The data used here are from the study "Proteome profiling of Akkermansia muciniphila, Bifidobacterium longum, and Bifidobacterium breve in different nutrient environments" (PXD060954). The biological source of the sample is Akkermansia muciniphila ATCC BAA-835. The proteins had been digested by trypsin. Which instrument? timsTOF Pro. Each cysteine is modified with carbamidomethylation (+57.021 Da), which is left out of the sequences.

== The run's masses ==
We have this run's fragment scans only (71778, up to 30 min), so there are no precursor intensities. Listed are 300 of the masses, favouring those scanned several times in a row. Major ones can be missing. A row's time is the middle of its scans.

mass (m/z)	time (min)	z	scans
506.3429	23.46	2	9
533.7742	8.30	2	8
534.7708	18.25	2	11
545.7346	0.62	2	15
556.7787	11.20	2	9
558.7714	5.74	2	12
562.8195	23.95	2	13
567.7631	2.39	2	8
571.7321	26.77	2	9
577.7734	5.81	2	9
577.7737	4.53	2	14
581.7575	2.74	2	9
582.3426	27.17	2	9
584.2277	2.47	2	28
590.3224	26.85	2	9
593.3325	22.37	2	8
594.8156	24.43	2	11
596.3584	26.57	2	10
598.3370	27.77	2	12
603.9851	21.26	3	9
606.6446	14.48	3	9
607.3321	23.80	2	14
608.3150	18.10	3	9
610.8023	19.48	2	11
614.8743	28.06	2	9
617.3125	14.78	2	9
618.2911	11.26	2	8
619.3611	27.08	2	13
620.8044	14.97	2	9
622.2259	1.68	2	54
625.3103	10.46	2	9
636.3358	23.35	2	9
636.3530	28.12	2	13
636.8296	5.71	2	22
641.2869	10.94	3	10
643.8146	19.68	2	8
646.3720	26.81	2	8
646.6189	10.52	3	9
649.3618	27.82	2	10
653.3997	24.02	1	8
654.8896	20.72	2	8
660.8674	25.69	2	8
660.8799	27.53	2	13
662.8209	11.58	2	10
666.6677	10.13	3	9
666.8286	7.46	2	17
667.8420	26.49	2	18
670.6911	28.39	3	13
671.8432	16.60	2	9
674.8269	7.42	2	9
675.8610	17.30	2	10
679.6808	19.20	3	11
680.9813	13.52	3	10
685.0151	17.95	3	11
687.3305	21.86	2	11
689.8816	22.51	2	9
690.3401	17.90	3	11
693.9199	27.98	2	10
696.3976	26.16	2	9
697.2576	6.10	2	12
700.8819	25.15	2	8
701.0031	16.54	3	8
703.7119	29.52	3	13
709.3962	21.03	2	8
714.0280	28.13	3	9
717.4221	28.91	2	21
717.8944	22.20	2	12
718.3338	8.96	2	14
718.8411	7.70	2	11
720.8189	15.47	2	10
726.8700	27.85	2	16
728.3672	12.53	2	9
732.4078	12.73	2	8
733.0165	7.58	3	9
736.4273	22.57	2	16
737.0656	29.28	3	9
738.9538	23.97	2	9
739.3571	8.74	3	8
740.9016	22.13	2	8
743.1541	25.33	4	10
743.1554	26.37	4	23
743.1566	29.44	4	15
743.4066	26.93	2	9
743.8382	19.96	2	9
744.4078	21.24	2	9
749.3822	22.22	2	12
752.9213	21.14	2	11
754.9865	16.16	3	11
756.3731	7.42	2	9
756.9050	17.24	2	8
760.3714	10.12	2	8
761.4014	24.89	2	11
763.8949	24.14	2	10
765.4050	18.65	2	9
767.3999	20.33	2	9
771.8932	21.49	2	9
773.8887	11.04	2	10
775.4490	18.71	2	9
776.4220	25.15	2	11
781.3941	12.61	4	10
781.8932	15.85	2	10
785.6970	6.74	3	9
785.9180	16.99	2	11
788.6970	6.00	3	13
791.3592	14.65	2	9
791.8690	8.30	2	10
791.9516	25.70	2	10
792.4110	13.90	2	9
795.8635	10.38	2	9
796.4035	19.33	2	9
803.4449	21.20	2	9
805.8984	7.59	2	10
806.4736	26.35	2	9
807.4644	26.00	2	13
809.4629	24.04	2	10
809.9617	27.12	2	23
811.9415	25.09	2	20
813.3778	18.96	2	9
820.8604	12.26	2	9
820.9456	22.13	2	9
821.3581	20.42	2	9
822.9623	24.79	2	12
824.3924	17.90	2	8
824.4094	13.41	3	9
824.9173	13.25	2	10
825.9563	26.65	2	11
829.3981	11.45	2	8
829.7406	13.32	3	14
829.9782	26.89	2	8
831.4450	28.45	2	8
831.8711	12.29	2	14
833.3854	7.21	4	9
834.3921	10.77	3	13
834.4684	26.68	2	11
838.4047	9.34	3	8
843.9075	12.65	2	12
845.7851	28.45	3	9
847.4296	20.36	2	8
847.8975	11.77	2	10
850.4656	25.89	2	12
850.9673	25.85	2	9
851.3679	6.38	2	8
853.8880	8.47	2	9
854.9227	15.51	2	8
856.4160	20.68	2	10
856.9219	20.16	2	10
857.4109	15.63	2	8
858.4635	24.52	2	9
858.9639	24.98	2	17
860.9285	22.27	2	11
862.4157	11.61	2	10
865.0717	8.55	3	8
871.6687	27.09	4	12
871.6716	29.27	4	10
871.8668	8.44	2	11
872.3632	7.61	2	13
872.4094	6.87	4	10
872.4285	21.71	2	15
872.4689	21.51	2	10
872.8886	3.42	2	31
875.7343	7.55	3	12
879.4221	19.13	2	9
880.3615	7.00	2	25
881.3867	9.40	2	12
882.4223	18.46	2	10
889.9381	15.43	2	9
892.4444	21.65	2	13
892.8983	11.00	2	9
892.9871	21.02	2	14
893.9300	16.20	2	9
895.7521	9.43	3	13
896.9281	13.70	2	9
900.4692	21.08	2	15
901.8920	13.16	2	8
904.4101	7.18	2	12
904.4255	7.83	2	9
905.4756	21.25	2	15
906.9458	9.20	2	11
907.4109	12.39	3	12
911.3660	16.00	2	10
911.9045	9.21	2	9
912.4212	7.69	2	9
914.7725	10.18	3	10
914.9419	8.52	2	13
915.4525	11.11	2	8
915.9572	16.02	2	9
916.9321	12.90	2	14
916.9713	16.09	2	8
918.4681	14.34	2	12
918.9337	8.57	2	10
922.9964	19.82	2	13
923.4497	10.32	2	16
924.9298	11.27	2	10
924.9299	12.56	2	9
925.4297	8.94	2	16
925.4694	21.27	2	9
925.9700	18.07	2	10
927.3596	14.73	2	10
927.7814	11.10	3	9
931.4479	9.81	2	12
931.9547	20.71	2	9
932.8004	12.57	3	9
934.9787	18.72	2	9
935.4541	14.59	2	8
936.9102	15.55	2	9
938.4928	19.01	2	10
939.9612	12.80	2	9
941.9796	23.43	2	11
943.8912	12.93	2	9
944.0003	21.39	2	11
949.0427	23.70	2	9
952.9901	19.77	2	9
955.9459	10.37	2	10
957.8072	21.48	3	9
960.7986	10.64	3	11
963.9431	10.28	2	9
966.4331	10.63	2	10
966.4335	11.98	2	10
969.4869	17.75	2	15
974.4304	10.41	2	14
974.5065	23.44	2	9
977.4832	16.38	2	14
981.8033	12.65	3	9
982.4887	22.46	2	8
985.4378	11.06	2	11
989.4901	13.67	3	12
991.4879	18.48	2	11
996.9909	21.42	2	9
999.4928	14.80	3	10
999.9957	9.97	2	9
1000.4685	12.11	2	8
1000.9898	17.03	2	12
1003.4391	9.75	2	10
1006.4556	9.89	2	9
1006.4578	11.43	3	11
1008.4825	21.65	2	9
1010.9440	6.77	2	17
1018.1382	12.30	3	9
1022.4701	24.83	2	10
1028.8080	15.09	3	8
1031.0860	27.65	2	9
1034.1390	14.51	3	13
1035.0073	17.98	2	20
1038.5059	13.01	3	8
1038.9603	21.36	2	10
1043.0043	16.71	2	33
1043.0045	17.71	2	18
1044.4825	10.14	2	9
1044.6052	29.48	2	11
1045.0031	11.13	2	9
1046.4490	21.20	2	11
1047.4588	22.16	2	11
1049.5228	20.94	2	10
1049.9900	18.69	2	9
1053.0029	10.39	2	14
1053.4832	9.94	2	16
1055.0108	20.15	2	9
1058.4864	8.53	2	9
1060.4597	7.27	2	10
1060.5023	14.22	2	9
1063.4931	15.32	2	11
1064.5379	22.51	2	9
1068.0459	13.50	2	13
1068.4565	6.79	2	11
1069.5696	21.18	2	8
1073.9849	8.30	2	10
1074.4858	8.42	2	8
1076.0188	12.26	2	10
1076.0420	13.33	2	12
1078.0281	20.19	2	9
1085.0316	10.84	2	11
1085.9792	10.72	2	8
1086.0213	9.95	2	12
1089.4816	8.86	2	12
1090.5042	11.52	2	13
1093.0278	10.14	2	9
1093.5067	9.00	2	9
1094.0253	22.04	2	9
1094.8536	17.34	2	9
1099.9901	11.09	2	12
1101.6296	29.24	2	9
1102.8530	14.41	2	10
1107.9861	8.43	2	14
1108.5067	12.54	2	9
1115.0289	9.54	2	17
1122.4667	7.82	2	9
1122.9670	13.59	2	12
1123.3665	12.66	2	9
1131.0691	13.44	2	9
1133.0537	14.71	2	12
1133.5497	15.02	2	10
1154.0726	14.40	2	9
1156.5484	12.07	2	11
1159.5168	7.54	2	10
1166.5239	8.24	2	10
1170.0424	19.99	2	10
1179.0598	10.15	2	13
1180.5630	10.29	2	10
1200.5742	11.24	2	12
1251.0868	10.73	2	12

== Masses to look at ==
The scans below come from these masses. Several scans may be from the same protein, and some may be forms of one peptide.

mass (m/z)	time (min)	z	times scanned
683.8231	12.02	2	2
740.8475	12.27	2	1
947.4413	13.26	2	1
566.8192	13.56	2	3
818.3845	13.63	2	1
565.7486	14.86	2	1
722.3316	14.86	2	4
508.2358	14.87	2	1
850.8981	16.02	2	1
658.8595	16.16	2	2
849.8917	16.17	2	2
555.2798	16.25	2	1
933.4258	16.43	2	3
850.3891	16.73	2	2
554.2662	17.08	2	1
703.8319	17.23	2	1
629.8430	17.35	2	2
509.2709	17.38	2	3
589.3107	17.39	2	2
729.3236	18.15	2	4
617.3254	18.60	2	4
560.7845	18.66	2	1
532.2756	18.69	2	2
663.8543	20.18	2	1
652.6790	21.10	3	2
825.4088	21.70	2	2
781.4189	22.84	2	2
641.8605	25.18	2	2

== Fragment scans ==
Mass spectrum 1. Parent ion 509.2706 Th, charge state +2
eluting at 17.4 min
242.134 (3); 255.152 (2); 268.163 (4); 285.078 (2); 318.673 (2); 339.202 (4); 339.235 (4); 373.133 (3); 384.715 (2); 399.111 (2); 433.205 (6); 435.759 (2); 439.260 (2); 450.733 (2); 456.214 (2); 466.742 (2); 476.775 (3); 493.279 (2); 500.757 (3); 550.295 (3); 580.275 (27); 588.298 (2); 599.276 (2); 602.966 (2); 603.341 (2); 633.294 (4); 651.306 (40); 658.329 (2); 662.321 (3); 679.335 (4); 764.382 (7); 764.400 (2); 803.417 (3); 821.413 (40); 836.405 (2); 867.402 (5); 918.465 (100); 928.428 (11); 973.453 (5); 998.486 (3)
Assignment: VPGIAFGNDK [confident, 99%]
Peak assignments:
m/z 433.205: y4+
m/z 580.275: y5+
m/z 651.306: y6+
m/z 764.400: y7+
m/z 821.413: y8+
m/z 918.465: y9+
m/z 633.294: y6-H2O+
m/z 803.417: y8-H2O+
m/z 450.733: y9-H2O++
m/z 500.757: parent-NH3++
m/z 268.163: int. PGI
m/z 339.202: int. PGIA

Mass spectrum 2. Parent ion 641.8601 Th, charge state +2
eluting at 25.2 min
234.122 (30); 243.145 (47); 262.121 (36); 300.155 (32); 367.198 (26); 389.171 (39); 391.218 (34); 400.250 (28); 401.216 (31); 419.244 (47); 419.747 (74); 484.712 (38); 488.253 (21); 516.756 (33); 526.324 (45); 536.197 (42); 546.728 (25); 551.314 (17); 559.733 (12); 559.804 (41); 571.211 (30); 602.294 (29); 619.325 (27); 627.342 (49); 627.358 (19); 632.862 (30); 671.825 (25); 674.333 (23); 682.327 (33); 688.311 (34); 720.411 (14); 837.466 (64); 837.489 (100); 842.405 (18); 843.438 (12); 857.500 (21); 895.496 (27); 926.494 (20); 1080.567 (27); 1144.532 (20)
Assignment: ALFNPLFLYGK [tentative, 40%]
Peak assignments:
m/z 367.198: y3+
m/z 627.342: y5+
m/z 837.489: y7+
m/z 419.244: y7++
m/z 632.862: parent-H2O++

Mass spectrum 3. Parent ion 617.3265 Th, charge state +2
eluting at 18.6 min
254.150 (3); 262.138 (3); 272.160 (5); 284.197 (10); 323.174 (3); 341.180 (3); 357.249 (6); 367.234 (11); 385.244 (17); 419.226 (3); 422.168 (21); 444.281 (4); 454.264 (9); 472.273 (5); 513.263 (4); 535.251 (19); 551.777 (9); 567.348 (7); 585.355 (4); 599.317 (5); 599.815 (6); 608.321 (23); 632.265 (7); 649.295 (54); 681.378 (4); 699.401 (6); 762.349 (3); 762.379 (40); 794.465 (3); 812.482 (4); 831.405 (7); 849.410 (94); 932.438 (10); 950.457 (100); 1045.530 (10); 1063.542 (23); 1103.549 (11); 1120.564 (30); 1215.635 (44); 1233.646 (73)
Assignment: LGLTSLNLCDK [confident, 99%]
Peak assignments:
m/z 262.138: y2+
m/z 422.168: y3+
m/z 535.251: y4+
m/z 649.295: y5+
m/z 762.379: y6+
m/z 849.410: y7+
m/z 950.457: y8+
m/z 1063.542: y9+
m/z 1120.564: y10+
m/z 284.197: b3+
m/z 385.244: b4+
m/z 472.273: b5+
m/z 585.355: b6+
m/z 699.401: b7+
m/z 812.482: b8+
m/z 632.265: y5-NH3+
m/z 831.405: y7-H2O+
m/z 932.438: y8-H2O+
m/z 1045.530: y9-H2O+
m/z 551.777: y10-H2O++
m/z 367.234: b4-H2O+
m/z 454.264: b5-H2O+
m/z 567.348: b6-H2O+
m/z 357.249: a4+
m/z 444.281: a5+
m/z 608.321: parent-H2O++
m/z 1233.646: parent+
m/z 254.150: int. GLT-H2O
m/z 272.160: int. GLT

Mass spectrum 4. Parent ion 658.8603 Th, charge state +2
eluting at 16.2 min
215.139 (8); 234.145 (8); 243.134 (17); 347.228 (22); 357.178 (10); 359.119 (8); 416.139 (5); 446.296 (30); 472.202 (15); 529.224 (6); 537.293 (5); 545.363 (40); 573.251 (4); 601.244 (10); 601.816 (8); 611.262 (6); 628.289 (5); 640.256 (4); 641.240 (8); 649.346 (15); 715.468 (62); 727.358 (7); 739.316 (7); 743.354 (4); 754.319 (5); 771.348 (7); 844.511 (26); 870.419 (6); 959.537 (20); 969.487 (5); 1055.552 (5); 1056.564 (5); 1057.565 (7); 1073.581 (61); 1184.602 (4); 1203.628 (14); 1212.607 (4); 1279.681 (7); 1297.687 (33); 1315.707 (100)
Assignment: no reliable match
Several fragments fit a peptide of similar m/z: LENDEGIVVLSK [z=2] - y2+ 234.145, b2+ 243.134, y3+ 347.228, b3+ 357.178, y4+ 446.296, b4+ 472.202, y5+ 545.363, b5+ 601.244, y7+ 715.468, b7+ 771.348, y8+ 844.511, b8+ 870.419, y9+ 959.537, b9+ 969.487, y10+ 1073.581

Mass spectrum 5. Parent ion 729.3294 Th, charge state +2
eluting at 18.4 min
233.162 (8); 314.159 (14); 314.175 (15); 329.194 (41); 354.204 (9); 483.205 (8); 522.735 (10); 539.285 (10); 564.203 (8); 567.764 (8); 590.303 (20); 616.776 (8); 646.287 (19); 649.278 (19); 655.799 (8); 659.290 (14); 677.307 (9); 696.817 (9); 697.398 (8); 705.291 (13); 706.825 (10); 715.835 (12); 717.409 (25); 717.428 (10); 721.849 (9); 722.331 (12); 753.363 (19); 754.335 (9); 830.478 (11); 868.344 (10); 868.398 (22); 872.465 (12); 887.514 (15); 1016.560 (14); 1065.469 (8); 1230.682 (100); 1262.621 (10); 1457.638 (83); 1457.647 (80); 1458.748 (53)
Assignment: no reliable match

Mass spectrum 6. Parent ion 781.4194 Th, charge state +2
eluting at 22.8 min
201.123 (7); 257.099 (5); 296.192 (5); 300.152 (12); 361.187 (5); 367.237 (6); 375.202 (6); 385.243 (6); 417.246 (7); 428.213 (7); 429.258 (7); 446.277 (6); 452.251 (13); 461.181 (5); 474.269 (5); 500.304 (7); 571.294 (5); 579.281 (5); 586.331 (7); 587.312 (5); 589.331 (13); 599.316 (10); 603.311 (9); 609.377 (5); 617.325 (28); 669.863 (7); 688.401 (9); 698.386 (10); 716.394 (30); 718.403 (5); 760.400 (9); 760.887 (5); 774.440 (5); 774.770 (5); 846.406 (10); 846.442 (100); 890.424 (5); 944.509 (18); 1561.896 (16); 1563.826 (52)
Assignment: ELGIGFVPYSPLNR [fairly confident, 90%]
Peak assignments:
m/z 586.331: y5+
m/z 846.442: y7+
m/z 300.152: b3+
m/z 617.325: b6+
m/z 716.394: b7+
m/z 452.251: b5-H2O+
m/z 599.316: b6-H2O+
m/z 698.386: b7-H2O+
m/z 589.331: a6+
m/z 688.401: a7+
m/z 375.202: int. GIGF
m/z 417.246: int. IGFV

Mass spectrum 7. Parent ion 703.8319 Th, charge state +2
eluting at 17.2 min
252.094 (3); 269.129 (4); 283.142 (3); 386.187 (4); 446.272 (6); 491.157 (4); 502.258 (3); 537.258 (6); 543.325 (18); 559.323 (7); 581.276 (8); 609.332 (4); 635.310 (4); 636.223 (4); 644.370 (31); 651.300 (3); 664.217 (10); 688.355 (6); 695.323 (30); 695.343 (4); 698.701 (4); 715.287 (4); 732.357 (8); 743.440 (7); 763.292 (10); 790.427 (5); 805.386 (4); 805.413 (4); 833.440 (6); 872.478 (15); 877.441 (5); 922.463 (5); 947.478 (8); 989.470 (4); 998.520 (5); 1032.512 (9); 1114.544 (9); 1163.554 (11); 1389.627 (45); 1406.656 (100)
Assignment: WGMCEVTPGTIR [confident, 99%]
Peak assignments:
m/z 446.272: y4+
m/z 543.325: y5+
m/z 644.370: y6+
m/z 743.440: y7+
m/z 872.478: y8+
m/z 1032.512: y9+
m/z 1163.554: y10+
m/z 664.217: b5+
m/z 763.292: b6+
m/z 636.223: a5+
m/z 695.323: parent-NH3++
m/z 1406.656: parent+

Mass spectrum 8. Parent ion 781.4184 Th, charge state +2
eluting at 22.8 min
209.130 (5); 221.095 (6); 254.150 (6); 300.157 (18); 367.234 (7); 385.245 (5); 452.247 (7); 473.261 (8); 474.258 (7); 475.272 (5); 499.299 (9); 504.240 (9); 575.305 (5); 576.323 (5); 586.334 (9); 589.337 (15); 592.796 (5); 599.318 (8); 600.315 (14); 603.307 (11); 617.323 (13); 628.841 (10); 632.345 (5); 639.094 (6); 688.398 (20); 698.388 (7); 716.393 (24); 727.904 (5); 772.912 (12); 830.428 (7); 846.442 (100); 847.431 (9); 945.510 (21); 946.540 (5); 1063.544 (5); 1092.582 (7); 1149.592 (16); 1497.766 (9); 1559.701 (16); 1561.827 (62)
Same precursor as scan 6 and at about the same time. Shared peaks include that scan's b3+, b6+, b7+, y5+ and y7+.
Assignment: ELGIGFVPYSPLNR [confident, 99%]
Peak assignments:
m/z 499.299: y4+
m/z 586.334: y5+
m/z 846.442: y7+
m/z 945.510: y8+
m/z 473.261: y8++
m/z 1092.582: y9+
m/z 1149.592: y10+
m/z 575.305: y10++
m/z 300.157: b3+
m/z 617.323: b6+
m/z 716.393: b7+
m/z 1063.544: b10+
m/z 452.247: b5-H2O+
m/z 599.318: b6-H2O+
m/z 698.388: b7-H2O+
m/z 589.337: a6+
m/z 688.398: a7+
m/z 772.912: parent-NH3++
m/z 1561.827: parent+

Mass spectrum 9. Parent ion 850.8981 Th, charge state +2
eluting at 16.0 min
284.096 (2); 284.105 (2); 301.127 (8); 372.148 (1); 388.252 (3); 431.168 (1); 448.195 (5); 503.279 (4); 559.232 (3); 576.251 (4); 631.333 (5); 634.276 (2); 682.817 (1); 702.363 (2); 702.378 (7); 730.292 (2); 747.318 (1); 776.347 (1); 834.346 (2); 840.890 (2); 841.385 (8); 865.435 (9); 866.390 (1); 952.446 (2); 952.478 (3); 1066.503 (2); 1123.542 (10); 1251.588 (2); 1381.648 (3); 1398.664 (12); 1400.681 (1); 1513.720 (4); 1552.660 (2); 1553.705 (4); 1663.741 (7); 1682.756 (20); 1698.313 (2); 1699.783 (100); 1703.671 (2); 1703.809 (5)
Assignment: WNFQGNSYAQDQLK picked at isotope +2 [confident, 99%]
Peak assignments:
m/z 388.252: y3+
m/z 503.279: y4+
m/z 631.333: y5+
m/z 702.378: y6+
m/z 865.435: y7+
m/z 952.478: y8+
m/z 1066.503: y9+
m/z 1123.542: y10+
m/z 1251.588: y11+
m/z 1398.664: y12+
m/z 301.127: b2+
m/z 448.195: b3+
m/z 576.251: b4+
m/z 747.318: b6+
m/z 834.346: b7+
m/z 1552.660: b13+
m/z 1381.648: y12-NH3+
m/z 284.105: b2-NH3+
m/z 431.168: b3-NH3+
m/z 559.232: b4-NH3+
m/z 730.292: b6-NH3+
m/z 840.890: parent-H2O++
m/z 841.385: parent-NH3++
m/z 372.148: int. QDQ

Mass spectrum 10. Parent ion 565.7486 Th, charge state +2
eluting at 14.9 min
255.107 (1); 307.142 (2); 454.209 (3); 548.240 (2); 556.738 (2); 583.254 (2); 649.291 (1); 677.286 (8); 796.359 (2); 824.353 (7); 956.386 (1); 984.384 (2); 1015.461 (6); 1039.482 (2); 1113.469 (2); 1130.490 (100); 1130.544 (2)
Assignment: DRFEEFCK [confident, 99%]
Peak assignments:
m/z 307.142: y2+
m/z 454.209: y3+
m/z 583.254: y4+
m/z 1015.461: y7+
m/z 548.240: b4+
m/z 677.286: b5+
m/z 824.353: b6+
m/z 984.384: b7+
m/z 255.107: b2-NH3+
m/z 649.291: a5+
m/z 796.359: a6+
m/z 956.386: a7+
m/z 556.738: parent-H2O++
m/z 1130.490: parent+

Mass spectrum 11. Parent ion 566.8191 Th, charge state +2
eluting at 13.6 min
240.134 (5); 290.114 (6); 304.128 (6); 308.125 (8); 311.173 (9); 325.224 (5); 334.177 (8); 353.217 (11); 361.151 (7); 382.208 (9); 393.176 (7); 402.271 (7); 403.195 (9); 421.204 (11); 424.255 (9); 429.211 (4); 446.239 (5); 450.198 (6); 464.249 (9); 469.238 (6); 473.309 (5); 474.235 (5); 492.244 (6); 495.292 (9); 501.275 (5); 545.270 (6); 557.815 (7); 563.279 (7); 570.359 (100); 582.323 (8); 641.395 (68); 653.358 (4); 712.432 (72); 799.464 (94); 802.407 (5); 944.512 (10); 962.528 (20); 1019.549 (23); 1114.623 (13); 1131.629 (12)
Assignment: LGYSAAPAAIAK [confident, 99%]
Peak assignments:
m/z 402.271: y4+
m/z 473.309: y5+
m/z 570.359: y6+
m/z 641.395: y7+
m/z 712.432: y8+
m/z 799.464: y9+
m/z 962.528: y10+
m/z 1019.549: y11+
m/z 334.177: b3+
m/z 421.204: b4+
m/z 492.244: b5+
m/z 563.279: b6+
m/z 802.407: b9+
m/z 944.512: y10-H2O+
m/z 501.275: y11-H2O++
m/z 403.195: b4-H2O+
m/z 474.235: b5-H2O+
m/z 545.270: b6-H2O+
m/z 464.249: a5+
m/z 557.815: parent-H2O++
m/z 240.134: int. AAP
m/z 290.114: int. GYS-H2O
m/z 308.125: int. GYS
m/z 311.173: int. AAPA
m/z 353.217: int. PAAI
m/z 393.176: int. YSAA
m/z 424.255: int. PAAIA

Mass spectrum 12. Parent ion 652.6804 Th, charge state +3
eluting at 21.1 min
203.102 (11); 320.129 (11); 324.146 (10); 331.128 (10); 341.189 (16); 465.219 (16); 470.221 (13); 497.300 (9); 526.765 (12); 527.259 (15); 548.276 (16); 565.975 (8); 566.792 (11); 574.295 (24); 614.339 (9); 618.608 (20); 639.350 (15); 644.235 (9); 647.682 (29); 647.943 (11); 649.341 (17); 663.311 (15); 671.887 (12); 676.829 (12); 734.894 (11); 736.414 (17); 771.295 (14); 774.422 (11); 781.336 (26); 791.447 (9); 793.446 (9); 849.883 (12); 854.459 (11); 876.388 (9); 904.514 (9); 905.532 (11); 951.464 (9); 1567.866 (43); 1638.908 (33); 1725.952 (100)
Assignment: TESAVQIWHIPTGVYVR [fairly confident, 90%]
Peak assignments:
m/z 791.447: y7+
m/z 904.514: y8+
m/z 614.339: y10++
m/z 734.894: y12++
m/z 1567.866: y13+
m/z 1638.908: y14+
m/z 1725.952: y15+
m/z 526.765: b9++
m/z 774.422: y7-NH3+
m/z 854.459: y15-H2O++
m/z 470.221: b5-H2O+
m/z 574.295: b10-H2O++
m/z 203.102: a2+
m/z 324.146: int. WH

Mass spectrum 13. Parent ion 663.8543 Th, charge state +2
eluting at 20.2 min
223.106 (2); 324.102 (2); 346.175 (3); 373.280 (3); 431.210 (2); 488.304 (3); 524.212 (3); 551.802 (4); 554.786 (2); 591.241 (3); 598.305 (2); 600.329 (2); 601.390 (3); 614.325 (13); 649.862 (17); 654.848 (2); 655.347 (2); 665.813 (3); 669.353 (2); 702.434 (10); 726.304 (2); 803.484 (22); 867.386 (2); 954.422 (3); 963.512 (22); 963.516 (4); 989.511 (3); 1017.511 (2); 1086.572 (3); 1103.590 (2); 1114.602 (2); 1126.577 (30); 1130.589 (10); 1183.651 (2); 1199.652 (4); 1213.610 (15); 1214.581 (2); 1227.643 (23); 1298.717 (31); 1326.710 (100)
Assignment: ISYCTTLDILK [fairly confident, 90%]
Peak assignments:
m/z 373.280: y3+
m/z 488.304: y4+
m/z 601.390: y5+
m/z 702.434: y6+
m/z 803.484: y7+
m/z 963.516: y8+
m/z 1126.577: y9+
m/z 1213.610: y10+
m/z 524.212: b4+
m/z 726.304: b6+
m/z 954.422: b8+
m/z 554.786: y9-H2O++
m/z 598.305: y10-H2O++
m/z 346.175: b3-H2O+
m/z 654.848: parent-H2O++
m/z 431.210: int. TTLD
m/z 655.347: parent-H2O++ isotope

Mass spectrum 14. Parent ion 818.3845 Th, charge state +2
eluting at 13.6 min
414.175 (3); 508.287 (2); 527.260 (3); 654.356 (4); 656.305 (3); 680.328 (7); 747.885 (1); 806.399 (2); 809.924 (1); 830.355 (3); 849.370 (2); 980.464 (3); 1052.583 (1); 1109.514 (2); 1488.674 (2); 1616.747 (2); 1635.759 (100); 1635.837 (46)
Assignment: FEHLESSPSDVGGFK [fairly confident, 90%]
Peak assignments:
m/z 806.399: y8+
m/z 980.464: y10+
m/z 1109.514: y11+
m/z 680.328: y13++
m/z 1488.674: y14+
m/z 414.175: b3+
m/z 527.260: b4+
m/z 656.305: b5+
m/z 830.355: b7+
m/z 1635.759: parent+

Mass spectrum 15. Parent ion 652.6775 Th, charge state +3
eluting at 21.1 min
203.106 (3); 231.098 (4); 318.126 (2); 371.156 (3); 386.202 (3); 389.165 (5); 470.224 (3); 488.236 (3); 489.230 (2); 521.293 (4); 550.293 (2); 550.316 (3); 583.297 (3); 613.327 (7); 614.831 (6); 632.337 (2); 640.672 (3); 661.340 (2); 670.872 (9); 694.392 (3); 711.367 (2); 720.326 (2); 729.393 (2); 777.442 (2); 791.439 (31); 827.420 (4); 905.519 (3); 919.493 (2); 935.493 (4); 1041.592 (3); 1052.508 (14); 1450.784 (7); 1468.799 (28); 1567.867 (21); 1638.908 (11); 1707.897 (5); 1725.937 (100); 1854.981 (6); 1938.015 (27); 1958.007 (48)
Same precursor as scan 12 and at about the same time. Shared peaks include that scan's y7+, y13+, y14+ and y15+.
Assignment: TESAVQIWHIPTGVYVR [fairly confident, 90%]
Peak assignments:
m/z 694.392: y6+
m/z 791.439: y7+
m/z 1041.592: y9+
m/z 521.293: y9++
m/z 670.872: y11++
m/z 1468.799: y12+
m/z 1567.867: y13+
m/z 1638.908: y14+
m/z 1725.937: y15+
m/z 1854.981: y16+
m/z 231.098: b2+
m/z 318.126: b3+
m/z 389.165: b4+
m/z 488.236: b5+
m/z 1052.508: b9+
m/z 583.297: b10++
m/z 1450.784: y12-H2O+
m/z 919.493: y16-NH3++
m/z 371.156: b4-H2O+
m/z 470.224: b5-H2O+
m/z 711.367: b7-H2O+
m/z 203.106: a2+
m/z 386.202: int. SAVQ

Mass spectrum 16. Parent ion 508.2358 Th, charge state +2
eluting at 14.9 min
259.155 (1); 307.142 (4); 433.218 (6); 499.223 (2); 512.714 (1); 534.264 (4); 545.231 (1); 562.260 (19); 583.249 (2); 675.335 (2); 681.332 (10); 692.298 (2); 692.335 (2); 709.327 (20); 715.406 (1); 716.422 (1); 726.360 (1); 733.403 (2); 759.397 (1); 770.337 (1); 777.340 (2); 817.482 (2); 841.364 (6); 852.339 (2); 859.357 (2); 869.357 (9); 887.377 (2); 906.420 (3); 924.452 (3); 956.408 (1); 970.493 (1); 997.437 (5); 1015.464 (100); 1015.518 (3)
Against scan 10, this peptide measures about 115.03 Da lighter. Shared peaks include scan 10's y2+ and y4+. Moved by the same mass: that scan's b4+ to 433.218 (b3+ here), b5+ to 562.260 (b4+ here), b6+ to 709.327 (b5+ here), b7+ to 869.357 (b6+ here).
Assignment: RFEEFCK [confident, 98%]
Peak assignments:
m/z 307.142: y2+
m/z 583.249: y4+
m/z 859.357: y6+
m/z 433.218: b3+
m/z 562.260: b4+
m/z 709.327: b5+
m/z 869.357: b6+
m/z 545.231: b4-NH3+
m/z 692.298: b5-NH3+
m/z 534.264: a4+
m/z 681.332: a5+
m/z 841.364: a6+
m/z 1015.464: parent+

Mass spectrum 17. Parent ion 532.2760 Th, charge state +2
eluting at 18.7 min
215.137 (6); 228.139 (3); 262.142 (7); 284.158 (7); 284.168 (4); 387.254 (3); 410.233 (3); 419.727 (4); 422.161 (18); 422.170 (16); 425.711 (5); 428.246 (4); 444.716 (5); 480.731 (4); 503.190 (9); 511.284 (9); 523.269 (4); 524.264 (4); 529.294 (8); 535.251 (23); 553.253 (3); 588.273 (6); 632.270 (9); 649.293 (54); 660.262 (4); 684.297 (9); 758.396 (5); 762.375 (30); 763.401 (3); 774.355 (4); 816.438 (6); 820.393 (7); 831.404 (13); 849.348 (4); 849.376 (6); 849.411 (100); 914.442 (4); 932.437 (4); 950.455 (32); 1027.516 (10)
Compared with scan 3, the neutral mass is about 170.10 Da lighter. Recurring here: scan 3's y3+, y4+, y5+, y6+, y7+ and y8+. Shifted by that mass: scan 3's b4+ to 215.137 (b2+ here), b7+ to 529.294 (b5+ here).
Assignment: LTSLNLCDK [confident, 99%]
Peak assignments:
m/z 422.170: y3+
m/z 535.251: y4+
m/z 649.293: y5+
m/z 762.375: y6+
m/z 849.411: y7+
m/z 950.455: y8+
m/z 215.137: b2+
m/z 529.294: b5+
m/z 632.270: y5-NH3+
m/z 831.404: y7-H2O+
m/z 932.437: y8-H2O+
m/z 284.158: b3-H2O+
m/z 511.284: b5-H2O+
m/z 523.269: parent-H2O++
m/z 428.246: int. SLNL
m/z 503.190: int. NLCD

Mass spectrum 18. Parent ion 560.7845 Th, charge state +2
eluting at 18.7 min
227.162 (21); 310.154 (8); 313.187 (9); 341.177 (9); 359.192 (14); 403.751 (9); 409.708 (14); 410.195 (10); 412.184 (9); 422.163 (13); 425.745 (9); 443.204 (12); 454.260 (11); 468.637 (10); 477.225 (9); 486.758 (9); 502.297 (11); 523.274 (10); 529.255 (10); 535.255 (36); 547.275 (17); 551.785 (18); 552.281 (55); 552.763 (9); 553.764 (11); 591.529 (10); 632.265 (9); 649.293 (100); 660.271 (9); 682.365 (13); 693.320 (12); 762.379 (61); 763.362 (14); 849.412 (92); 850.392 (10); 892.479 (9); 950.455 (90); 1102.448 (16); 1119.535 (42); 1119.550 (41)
Relative to scan 17, the neutral mass is about 57.02 Da heavier. Shared peaks include that scan's y3+, y4+, y5+, y6+, y7+ and y8+.
Assignment: GLTSLNLCDK [confident, 99%]
Peak assignments:
m/z 422.163: y3+
m/z 535.255: y4+
m/z 649.293: y5+
m/z 762.379: y6+
m/z 849.412: y7+
m/z 950.455: y8+
m/z 359.192: b4+
m/z 632.265: y5-NH3+
m/z 523.274: y9-H2O++
m/z 341.177: b4-H2O+
m/z 454.260: b5-H2O+
m/z 682.365: b7-NH3+
m/z 551.785: parent-H2O++
m/z 552.281: parent-NH3++

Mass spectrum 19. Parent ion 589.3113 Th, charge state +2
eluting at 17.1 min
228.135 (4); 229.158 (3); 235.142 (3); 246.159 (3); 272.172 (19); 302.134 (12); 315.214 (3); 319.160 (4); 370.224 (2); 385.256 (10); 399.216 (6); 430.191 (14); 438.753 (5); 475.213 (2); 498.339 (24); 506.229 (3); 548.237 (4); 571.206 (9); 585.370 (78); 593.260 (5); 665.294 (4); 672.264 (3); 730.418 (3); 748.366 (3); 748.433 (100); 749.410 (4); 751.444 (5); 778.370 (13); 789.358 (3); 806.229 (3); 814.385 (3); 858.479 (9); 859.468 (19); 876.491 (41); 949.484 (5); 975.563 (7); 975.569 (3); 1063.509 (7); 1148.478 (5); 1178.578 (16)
Assignment: SDVQYSLLPR [confident, 99%]
Peak assignments:
m/z 272.172: y2+
m/z 385.256: y3+
m/z 498.339: y4+
m/z 585.370: y5+
m/z 748.433: y6+
m/z 876.491: y7+
m/z 438.753: y7++
m/z 975.563: y8+
m/z 302.134: b3+
m/z 430.191: b4+
m/z 593.260: b5+
m/z 730.418: y6-H2O+
m/z 858.479: y7-H2O+
m/z 859.468: y7-NH3+
m/z 228.135: int. VQ

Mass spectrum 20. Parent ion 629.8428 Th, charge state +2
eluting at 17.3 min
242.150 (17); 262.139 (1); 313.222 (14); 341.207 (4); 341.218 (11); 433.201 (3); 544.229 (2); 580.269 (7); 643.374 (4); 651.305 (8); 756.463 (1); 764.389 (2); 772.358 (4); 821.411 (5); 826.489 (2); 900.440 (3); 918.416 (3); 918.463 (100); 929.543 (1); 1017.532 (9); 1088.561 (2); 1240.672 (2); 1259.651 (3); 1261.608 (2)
Relative to scan 1, the neutral mass is about 241.14 Da heavier. The peaks in common include that scan's y4+, y5+, y6+, y7+, y8+ and y9+.
Assignment: VAAVPGIAFGNDK [confident, 99%]
Peak assignments:
m/z 262.139: y2+
m/z 433.201: y4+
m/z 580.269: y5+
m/z 651.305: y6+
m/z 764.389: y7+
m/z 821.411: y8+
m/z 918.463: y9+
m/z 1017.532: y10+
m/z 1088.561: y11+
m/z 242.150: b3+
m/z 341.218: b4+
m/z 313.222: a4+

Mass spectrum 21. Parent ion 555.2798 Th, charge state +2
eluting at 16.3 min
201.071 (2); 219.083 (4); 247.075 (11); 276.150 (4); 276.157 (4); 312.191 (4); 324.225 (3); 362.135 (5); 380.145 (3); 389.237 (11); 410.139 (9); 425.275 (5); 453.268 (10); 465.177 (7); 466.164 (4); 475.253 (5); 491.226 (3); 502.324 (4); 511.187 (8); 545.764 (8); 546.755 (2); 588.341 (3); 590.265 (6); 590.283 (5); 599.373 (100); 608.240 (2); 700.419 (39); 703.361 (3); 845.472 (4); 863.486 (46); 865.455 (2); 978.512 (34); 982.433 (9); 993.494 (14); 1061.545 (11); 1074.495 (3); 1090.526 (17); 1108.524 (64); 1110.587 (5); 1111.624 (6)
Assignment: MDYTPLIEK [confident, 99%]
Peak assignments:
m/z 276.157: y2+
m/z 389.237: y3+
m/z 502.324: y4+
m/z 599.373: y5+
m/z 700.419: y6+
m/z 863.486: y7+
m/z 978.512: y8+
m/z 247.075: b2+
m/z 410.139: b3+
m/z 511.187: b4+
m/z 608.240: b5+
m/z 845.472: y7-H2O+
m/z 219.083: a2+
m/z 312.191: int. TPL
m/z 324.225: int. PLI
m/z 362.135: int. DYT-H2O
m/z 380.145: int. DYT
m/z 425.275: int. TPLI
m/z 453.268: int. PLIE
m/z 475.253: int. YTPL

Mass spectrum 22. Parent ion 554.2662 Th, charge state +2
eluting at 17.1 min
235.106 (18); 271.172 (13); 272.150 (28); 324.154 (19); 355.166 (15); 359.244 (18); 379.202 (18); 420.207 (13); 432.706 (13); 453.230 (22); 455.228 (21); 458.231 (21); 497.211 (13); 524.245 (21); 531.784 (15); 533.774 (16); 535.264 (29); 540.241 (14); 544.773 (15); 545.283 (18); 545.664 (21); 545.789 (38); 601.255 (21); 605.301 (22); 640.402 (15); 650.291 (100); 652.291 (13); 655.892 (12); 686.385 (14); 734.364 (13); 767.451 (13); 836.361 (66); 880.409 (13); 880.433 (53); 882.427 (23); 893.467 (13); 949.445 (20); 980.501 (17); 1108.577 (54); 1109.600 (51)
Assignment: ASLWDSCLR [confident, 99%]
Peak assignments:
m/z 535.264: y4+
m/z 650.291: y5+
m/z 836.361: y6+
m/z 949.445: y7+
m/z 458.231: b4+
m/z 271.172: y2-NH3+

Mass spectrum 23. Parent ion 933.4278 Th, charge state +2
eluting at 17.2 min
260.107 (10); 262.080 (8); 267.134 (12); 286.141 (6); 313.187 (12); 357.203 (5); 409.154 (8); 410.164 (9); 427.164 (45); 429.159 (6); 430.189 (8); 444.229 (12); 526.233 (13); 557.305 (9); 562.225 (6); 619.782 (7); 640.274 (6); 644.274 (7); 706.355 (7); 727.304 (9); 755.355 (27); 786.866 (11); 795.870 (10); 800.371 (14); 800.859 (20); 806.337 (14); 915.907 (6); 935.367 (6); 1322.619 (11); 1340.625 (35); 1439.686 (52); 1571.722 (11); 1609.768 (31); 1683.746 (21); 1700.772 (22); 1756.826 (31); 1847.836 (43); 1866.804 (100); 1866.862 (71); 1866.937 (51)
Assignment: AIQMIQDHTTSNVCTF [confident, 99%]
Peak assignments:
m/z 267.134: y2+
m/z 427.164: y3+
m/z 526.233: y4+
m/z 640.274: y5+
m/z 727.304: y6+
m/z 313.187: b3+
m/z 444.229: b4+
m/z 557.305: b5+
m/z 1340.625: b12+
m/z 1439.686: b13+
m/z 800.371: b14++
m/z 1700.772: b15+
m/z 409.154: y3-H2O+
m/z 1322.619: b12-H2O+
m/z 1683.746: b15-NH3+

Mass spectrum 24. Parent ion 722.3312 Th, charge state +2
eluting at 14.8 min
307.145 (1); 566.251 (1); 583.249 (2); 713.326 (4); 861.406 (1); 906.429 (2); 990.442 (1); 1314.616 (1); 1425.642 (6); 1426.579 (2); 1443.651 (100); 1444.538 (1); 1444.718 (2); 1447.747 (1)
Compared with scan 10, this peptide measures about 313.17 Da heavier. Recurring here: that scan's y2+ and y4+. Moved by the same mass: scan 10's b4+ to 861.406 (b7+ here), b5+ to 990.442 (b8+ here).
Assignment: EALDRFEEFCK [fairly confident, 90%]
Peak assignments:
m/z 307.145: y2+
m/z 583.249: y4+
m/z 1314.616: y10+
m/z 861.406: b7+
m/z 990.442: b8+
m/z 713.326: parent-H2O++
m/z 1443.651: parent+

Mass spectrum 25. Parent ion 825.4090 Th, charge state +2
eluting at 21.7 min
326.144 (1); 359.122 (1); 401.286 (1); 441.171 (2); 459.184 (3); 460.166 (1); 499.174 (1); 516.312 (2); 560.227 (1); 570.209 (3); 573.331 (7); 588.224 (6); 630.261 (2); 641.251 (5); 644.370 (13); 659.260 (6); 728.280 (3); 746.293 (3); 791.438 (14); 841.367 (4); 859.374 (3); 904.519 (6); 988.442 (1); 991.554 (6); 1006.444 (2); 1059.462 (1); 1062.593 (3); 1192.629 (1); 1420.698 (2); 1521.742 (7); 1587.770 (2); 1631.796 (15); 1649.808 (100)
Assignment: AGTGGDEASLFAGDLLR [confident, 99%]
Peak assignments:
m/z 401.286: y3+
m/z 516.312: y4+
m/z 573.331: y5+
m/z 644.370: y6+
m/z 791.438: y7+
m/z 904.519: y8+
m/z 991.554: y9+
m/z 1062.593: y10+
m/z 1420.698: y14+
m/z 1521.742: y15+
m/z 459.184: b6+
m/z 588.224: b7+
m/z 659.260: b8+
m/z 746.293: b9+
m/z 859.374: b10+
m/z 1006.444: b11+
m/z 326.144: b5-H2O+
m/z 441.171: b6-H2O+
m/z 570.209: b7-H2O+
m/z 641.251: b8-H2O+
m/z 728.280: b9-H2O+
m/z 841.367: b10-H2O+
m/z 988.442: b11-H2O+
m/z 1059.462: b12-H2O+
m/z 560.227: a7+
m/z 1649.808: parent+

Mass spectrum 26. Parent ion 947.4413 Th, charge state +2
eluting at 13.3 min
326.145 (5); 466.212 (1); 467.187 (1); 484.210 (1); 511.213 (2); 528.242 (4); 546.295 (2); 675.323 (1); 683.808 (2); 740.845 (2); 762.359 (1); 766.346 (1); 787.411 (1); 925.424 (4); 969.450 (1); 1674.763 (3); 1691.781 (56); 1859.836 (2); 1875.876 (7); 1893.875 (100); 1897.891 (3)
Assignment: TTPNNPTGSVYSEEELR [fairly confident, 90%]
Peak assignments:
m/z 546.295: y4+
m/z 675.323: y5+
m/z 762.359: y6+
m/z 925.424: y7+
m/z 740.845: y13++
m/z 1691.781: y15+
m/z 528.242: b5+
m/z 969.450: b10+
m/z 1674.763: y15-NH3+
m/z 511.213: b5-NH3+
m/z 766.346: b8-NH3+
m/z 1893.875: parent+
m/z 326.145: int. PNN

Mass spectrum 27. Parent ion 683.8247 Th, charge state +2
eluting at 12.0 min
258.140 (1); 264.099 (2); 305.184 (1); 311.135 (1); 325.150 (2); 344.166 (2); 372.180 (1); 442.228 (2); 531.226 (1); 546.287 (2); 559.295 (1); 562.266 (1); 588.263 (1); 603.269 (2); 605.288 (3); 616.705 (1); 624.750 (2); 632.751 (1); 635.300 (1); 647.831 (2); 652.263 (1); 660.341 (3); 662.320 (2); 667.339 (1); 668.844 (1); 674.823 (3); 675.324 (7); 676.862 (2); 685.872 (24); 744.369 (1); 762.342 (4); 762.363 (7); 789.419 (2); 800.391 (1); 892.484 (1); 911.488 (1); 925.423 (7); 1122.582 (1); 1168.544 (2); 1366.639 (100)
Relative to scan 26, the neutral mass is about 527.23 Da lighter. Recurring here: scan 26's y4+, y5+, y6+ and y7+. Moved by the same mass: that scan's b10+ to 442.228 (b5+ here).
Assignment: PTGSVYSEEELR [confident, 99%]
Peak assignments:
m/z 546.287: y4+
m/z 675.324: y5+
m/z 762.363: y6+
m/z 925.423: y7+
m/z 1168.544: y10+
m/z 635.300: y11++
m/z 442.228: b5+
m/z 605.288: b6+
m/z 325.150: b4-H2O+
m/z 674.823: parent-H2O++
m/z 1366.639: parent+

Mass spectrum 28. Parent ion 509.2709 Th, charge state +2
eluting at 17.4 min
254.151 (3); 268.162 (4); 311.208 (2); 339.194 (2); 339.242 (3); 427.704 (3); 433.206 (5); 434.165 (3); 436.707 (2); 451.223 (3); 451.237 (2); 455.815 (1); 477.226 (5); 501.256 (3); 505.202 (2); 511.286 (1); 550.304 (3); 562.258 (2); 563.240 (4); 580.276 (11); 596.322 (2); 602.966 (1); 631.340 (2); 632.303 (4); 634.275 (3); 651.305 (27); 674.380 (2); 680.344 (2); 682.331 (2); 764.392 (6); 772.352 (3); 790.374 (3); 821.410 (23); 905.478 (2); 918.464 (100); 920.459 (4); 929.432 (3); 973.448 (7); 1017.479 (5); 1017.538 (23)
Same precursor as scan 1 and at about the same time. The peaks in common include that scan's y4+, y5+, y6+, y7+, y8+ and y9+.
Assignment: VPGIAFGNDK [confident, 99%]
Peak assignments:
m/z 433.206: y4+
m/z 580.276: y5+
m/z 651.305: y6+
m/z 764.392: y7+
m/z 821.410: y8+
m/z 918.464: y9+
m/z 254.151: b3+
m/z 562.258: y5-H2O+
m/z 563.240: y5-NH3+
m/z 634.275: y6-NH3+
m/z 451.223: y9-NH3++
m/z 1017.538: parent+
m/z 434.165: int. FGND

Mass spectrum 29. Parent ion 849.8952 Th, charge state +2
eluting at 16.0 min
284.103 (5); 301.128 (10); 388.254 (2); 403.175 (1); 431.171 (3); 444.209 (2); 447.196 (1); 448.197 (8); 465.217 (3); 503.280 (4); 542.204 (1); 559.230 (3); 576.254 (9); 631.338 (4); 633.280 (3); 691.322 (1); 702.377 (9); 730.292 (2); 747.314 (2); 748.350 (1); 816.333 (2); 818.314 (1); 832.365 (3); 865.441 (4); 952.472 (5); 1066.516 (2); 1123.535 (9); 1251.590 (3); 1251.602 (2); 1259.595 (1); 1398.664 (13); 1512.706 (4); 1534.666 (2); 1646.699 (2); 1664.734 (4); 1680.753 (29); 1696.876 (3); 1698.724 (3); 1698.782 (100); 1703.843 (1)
Assignment: WNFQGNSYAQDQLK [confident, 99%]
Peak assignments:
m/z 388.254: y3+
m/z 503.280: y4+
m/z 631.338: y5+
m/z 702.377: y6+
m/z 865.441: y7+
m/z 952.472: y8+
m/z 1066.516: y9+
m/z 1123.535: y10+
m/z 1251.602: y11+
m/z 1398.664: y12+
m/z 1512.706: y13+
m/z 301.128: b2+
m/z 448.197: b3+
m/z 576.254: b4+
m/z 633.280: b5+
m/z 747.314: b6+
m/z 691.322: y12-NH3++
m/z 748.350: y13-NH3++
m/z 284.103: b2-NH3+
m/z 431.171: b3-NH3+
m/z 559.230: b4-NH3+
m/z 730.292: b6-NH3+
m/z 816.333: b7-H2O+
m/z 1534.666: b13-H2O+
m/z 1698.782: parent+
m/z 447.196: int. NFQG

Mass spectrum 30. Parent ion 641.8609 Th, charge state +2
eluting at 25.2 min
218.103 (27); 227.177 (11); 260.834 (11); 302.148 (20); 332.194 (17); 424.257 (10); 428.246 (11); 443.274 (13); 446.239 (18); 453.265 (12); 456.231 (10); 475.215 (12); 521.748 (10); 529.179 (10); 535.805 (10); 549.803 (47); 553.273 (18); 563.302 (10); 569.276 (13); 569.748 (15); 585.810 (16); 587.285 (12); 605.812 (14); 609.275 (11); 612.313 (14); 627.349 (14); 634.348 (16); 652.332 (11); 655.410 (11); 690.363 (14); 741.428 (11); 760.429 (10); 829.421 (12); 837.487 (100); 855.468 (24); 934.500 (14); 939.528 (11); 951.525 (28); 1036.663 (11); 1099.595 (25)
Assignment: ALFNPLFLYGK [leaning, 80%]
Peak assignments:
m/z 627.349: y5+
m/z 837.487: y7+
m/z 951.525: y8+
m/z 549.803: y9++
m/z 332.194: b3+
m/z 446.239: b4+
m/z 934.500: y8-NH3+

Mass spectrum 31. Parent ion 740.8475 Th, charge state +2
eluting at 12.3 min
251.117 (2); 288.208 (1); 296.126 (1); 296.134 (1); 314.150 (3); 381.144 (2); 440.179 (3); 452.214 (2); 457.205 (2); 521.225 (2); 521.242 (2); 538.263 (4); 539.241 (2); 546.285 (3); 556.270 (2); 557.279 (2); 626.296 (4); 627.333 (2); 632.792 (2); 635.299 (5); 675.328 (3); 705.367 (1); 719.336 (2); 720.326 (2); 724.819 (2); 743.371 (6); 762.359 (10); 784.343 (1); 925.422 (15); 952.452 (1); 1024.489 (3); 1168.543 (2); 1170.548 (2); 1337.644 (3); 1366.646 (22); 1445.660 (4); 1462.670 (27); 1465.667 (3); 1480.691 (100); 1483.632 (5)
Relative to scan 27, this peptide measures about 114.05 Da heavier. Shared peaks include that scan's y4+, y5+, y6+, y7+, y10+ and y11++. Moved by the same mass: scan 27's b5+ to 556.270 (b6+ here), b6+ to 719.336 (b7+ here).
Assignment: NPTGSVYSEEELR [confident, 99%]
Peak assignments:
m/z 546.285: y4+
m/z 675.328: y5+
m/z 762.359: y6+
m/z 925.422: y7+
m/z 1024.489: y8+
m/z 1168.543: y10+
m/z 635.299: y11++
m/z 1366.646: y12+
m/z 457.205: b5+
m/z 556.270: b6+
m/z 719.336: b7+
m/z 626.296: y11-H2O++
m/z 296.126: b3-NH3+
m/z 440.179: b5-NH3+
m/z 538.263: b6-H2O+
m/z 539.241: b6-NH3+
m/z 1480.691: parent+

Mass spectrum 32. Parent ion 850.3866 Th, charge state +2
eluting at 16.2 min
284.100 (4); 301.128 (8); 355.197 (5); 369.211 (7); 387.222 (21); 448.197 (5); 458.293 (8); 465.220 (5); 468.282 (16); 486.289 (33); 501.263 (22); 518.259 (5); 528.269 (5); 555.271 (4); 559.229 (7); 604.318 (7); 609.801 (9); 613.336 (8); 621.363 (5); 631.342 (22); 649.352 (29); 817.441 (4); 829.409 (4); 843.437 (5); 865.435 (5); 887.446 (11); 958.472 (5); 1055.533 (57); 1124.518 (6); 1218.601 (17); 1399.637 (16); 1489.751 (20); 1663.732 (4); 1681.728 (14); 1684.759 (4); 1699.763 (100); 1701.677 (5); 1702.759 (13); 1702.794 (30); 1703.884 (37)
Relative to scan 29, the neutral mass is about 0.98 Da heavier. The peaks in common include that scan's b2+, b3+, y5+ and y7+. Shifted by that mass: that scan's y10+ to 1124.518, y12+ to 1399.637.
Assignment: WNFQGN(deam)SYAQDQLK [fairly confident, 85%]
Peak assignments:
m/z 631.342: y5+
m/z 865.435: y7+
m/z 1124.518: y10+
m/z 1399.637: y12+
m/z 301.128: b2+
m/z 448.197: b3+
m/z 613.336: y5-H2O+
m/z 284.100: b2-NH3+
m/z 559.229: b4-NH3+
m/z 1699.763: parent+

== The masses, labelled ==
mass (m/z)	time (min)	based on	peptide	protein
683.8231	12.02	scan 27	PTGSVYSEEELR	Aminotransferase (B2ULM2)
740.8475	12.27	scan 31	NPTGSVYSEEELR	Aminotransferase (B2ULM2)
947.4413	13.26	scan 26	TTPNNPTGSVYSEEELR	Aminotransferase (B2ULM2)
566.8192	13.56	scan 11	LGYSAAPAAIAK	Aminotransferase (B2ULM2)
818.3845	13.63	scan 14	FEHLESSPSDVGGFK	prfA
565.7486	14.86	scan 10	DRFEEFCK	Aminotransferase (B2ULM2)
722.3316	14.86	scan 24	EALDRFEEFCK	Aminotransferase (B2ULM2)
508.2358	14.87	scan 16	RFEEFCK	Aminotransferase (B2ULM2)
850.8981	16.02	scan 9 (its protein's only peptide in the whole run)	WNFQGNSYAQDQLK picked at isotope +2	PEP-CTERM sorting domain-containing protein (B2UQC3) (rests on one peptide)
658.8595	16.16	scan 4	not assigned	-
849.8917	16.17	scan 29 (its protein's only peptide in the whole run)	WNFQGNSYAQDQLK	PEP-CTERM sorting domain-containing protein (B2UQC3) (rests on one peptide)
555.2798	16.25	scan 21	MDYTPLIEK	prfA
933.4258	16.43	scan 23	AIQMIQDHTTSNVCTF	Aminotransferase (B2ULM2)
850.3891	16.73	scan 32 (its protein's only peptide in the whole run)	WNFQGN(deam)SYAQDQLK	PEP-CTERM sorting domain-containing protein (B2UQC3) (rests on one peptide)
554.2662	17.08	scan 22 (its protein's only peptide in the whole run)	ASLWDSCLR	beta-N-acetylhexosaminidase (B2UPP0) (rests on one peptide)
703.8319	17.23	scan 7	WGMCEVTPGTIR	Aldo/keto reductase (B2URA0)
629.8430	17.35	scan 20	VAAVPGIAFGNDK	Aminotransferase (B2ULM2)
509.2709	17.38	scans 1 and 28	VPGIAFGNDK	Aminotransferase (B2ULM2)
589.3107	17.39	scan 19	SDVQYSLLPR	prfA
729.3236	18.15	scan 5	not assigned	-
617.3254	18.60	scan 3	LGLTSLNLCDK	Aminotransferase (B2ULM2)
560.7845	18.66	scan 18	GLTSLNLCDK	Aminotransferase (B2ULM2)
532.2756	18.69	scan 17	LTSLNLCDK	Aminotransferase (B2ULM2)
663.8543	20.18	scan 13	ISYCTTLDILK	Aminotransferase (B2ULM2)
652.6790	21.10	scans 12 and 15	TESAVQIWHIPTGVYVR	prfA
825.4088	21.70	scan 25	AGTGGDEASLFAGDLLR	prfA
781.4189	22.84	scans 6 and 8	ELGIGFVPYSPLNR	Aldo/keto reductase (B2URA0)
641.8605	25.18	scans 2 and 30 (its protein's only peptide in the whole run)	ALFNPLFLYGK (uncertain)	dnaA, if the peptide is right (rests on one peptide)

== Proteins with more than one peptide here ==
- Scans 1, 3, 10, 11, 13, 16, 17, 18, 20, 23, 24, 26, 27, 28 and 31: 14 peptides of Aminotransferase (Amuc_1589, B2ULM2). These scans cover residues 171-187, 247-274, 332-342, 349-361 and 365-386 of its 388 residues.
- Scans 6, 7 and 8: 2 peptides of Aldo/keto reductase (Amuc_1160, B2URA0). These scans cover residues 203-214 and 247-260 of its 382 residues.
- Scans 12, 14, 15, 19, 21 and 25: 5 peptides of Peptide chain release factor 1 (prfA, B2UL99). These scans cover residues 1-9, 94-103, 117-133, 146-160 and 239-255 of its 358 residues.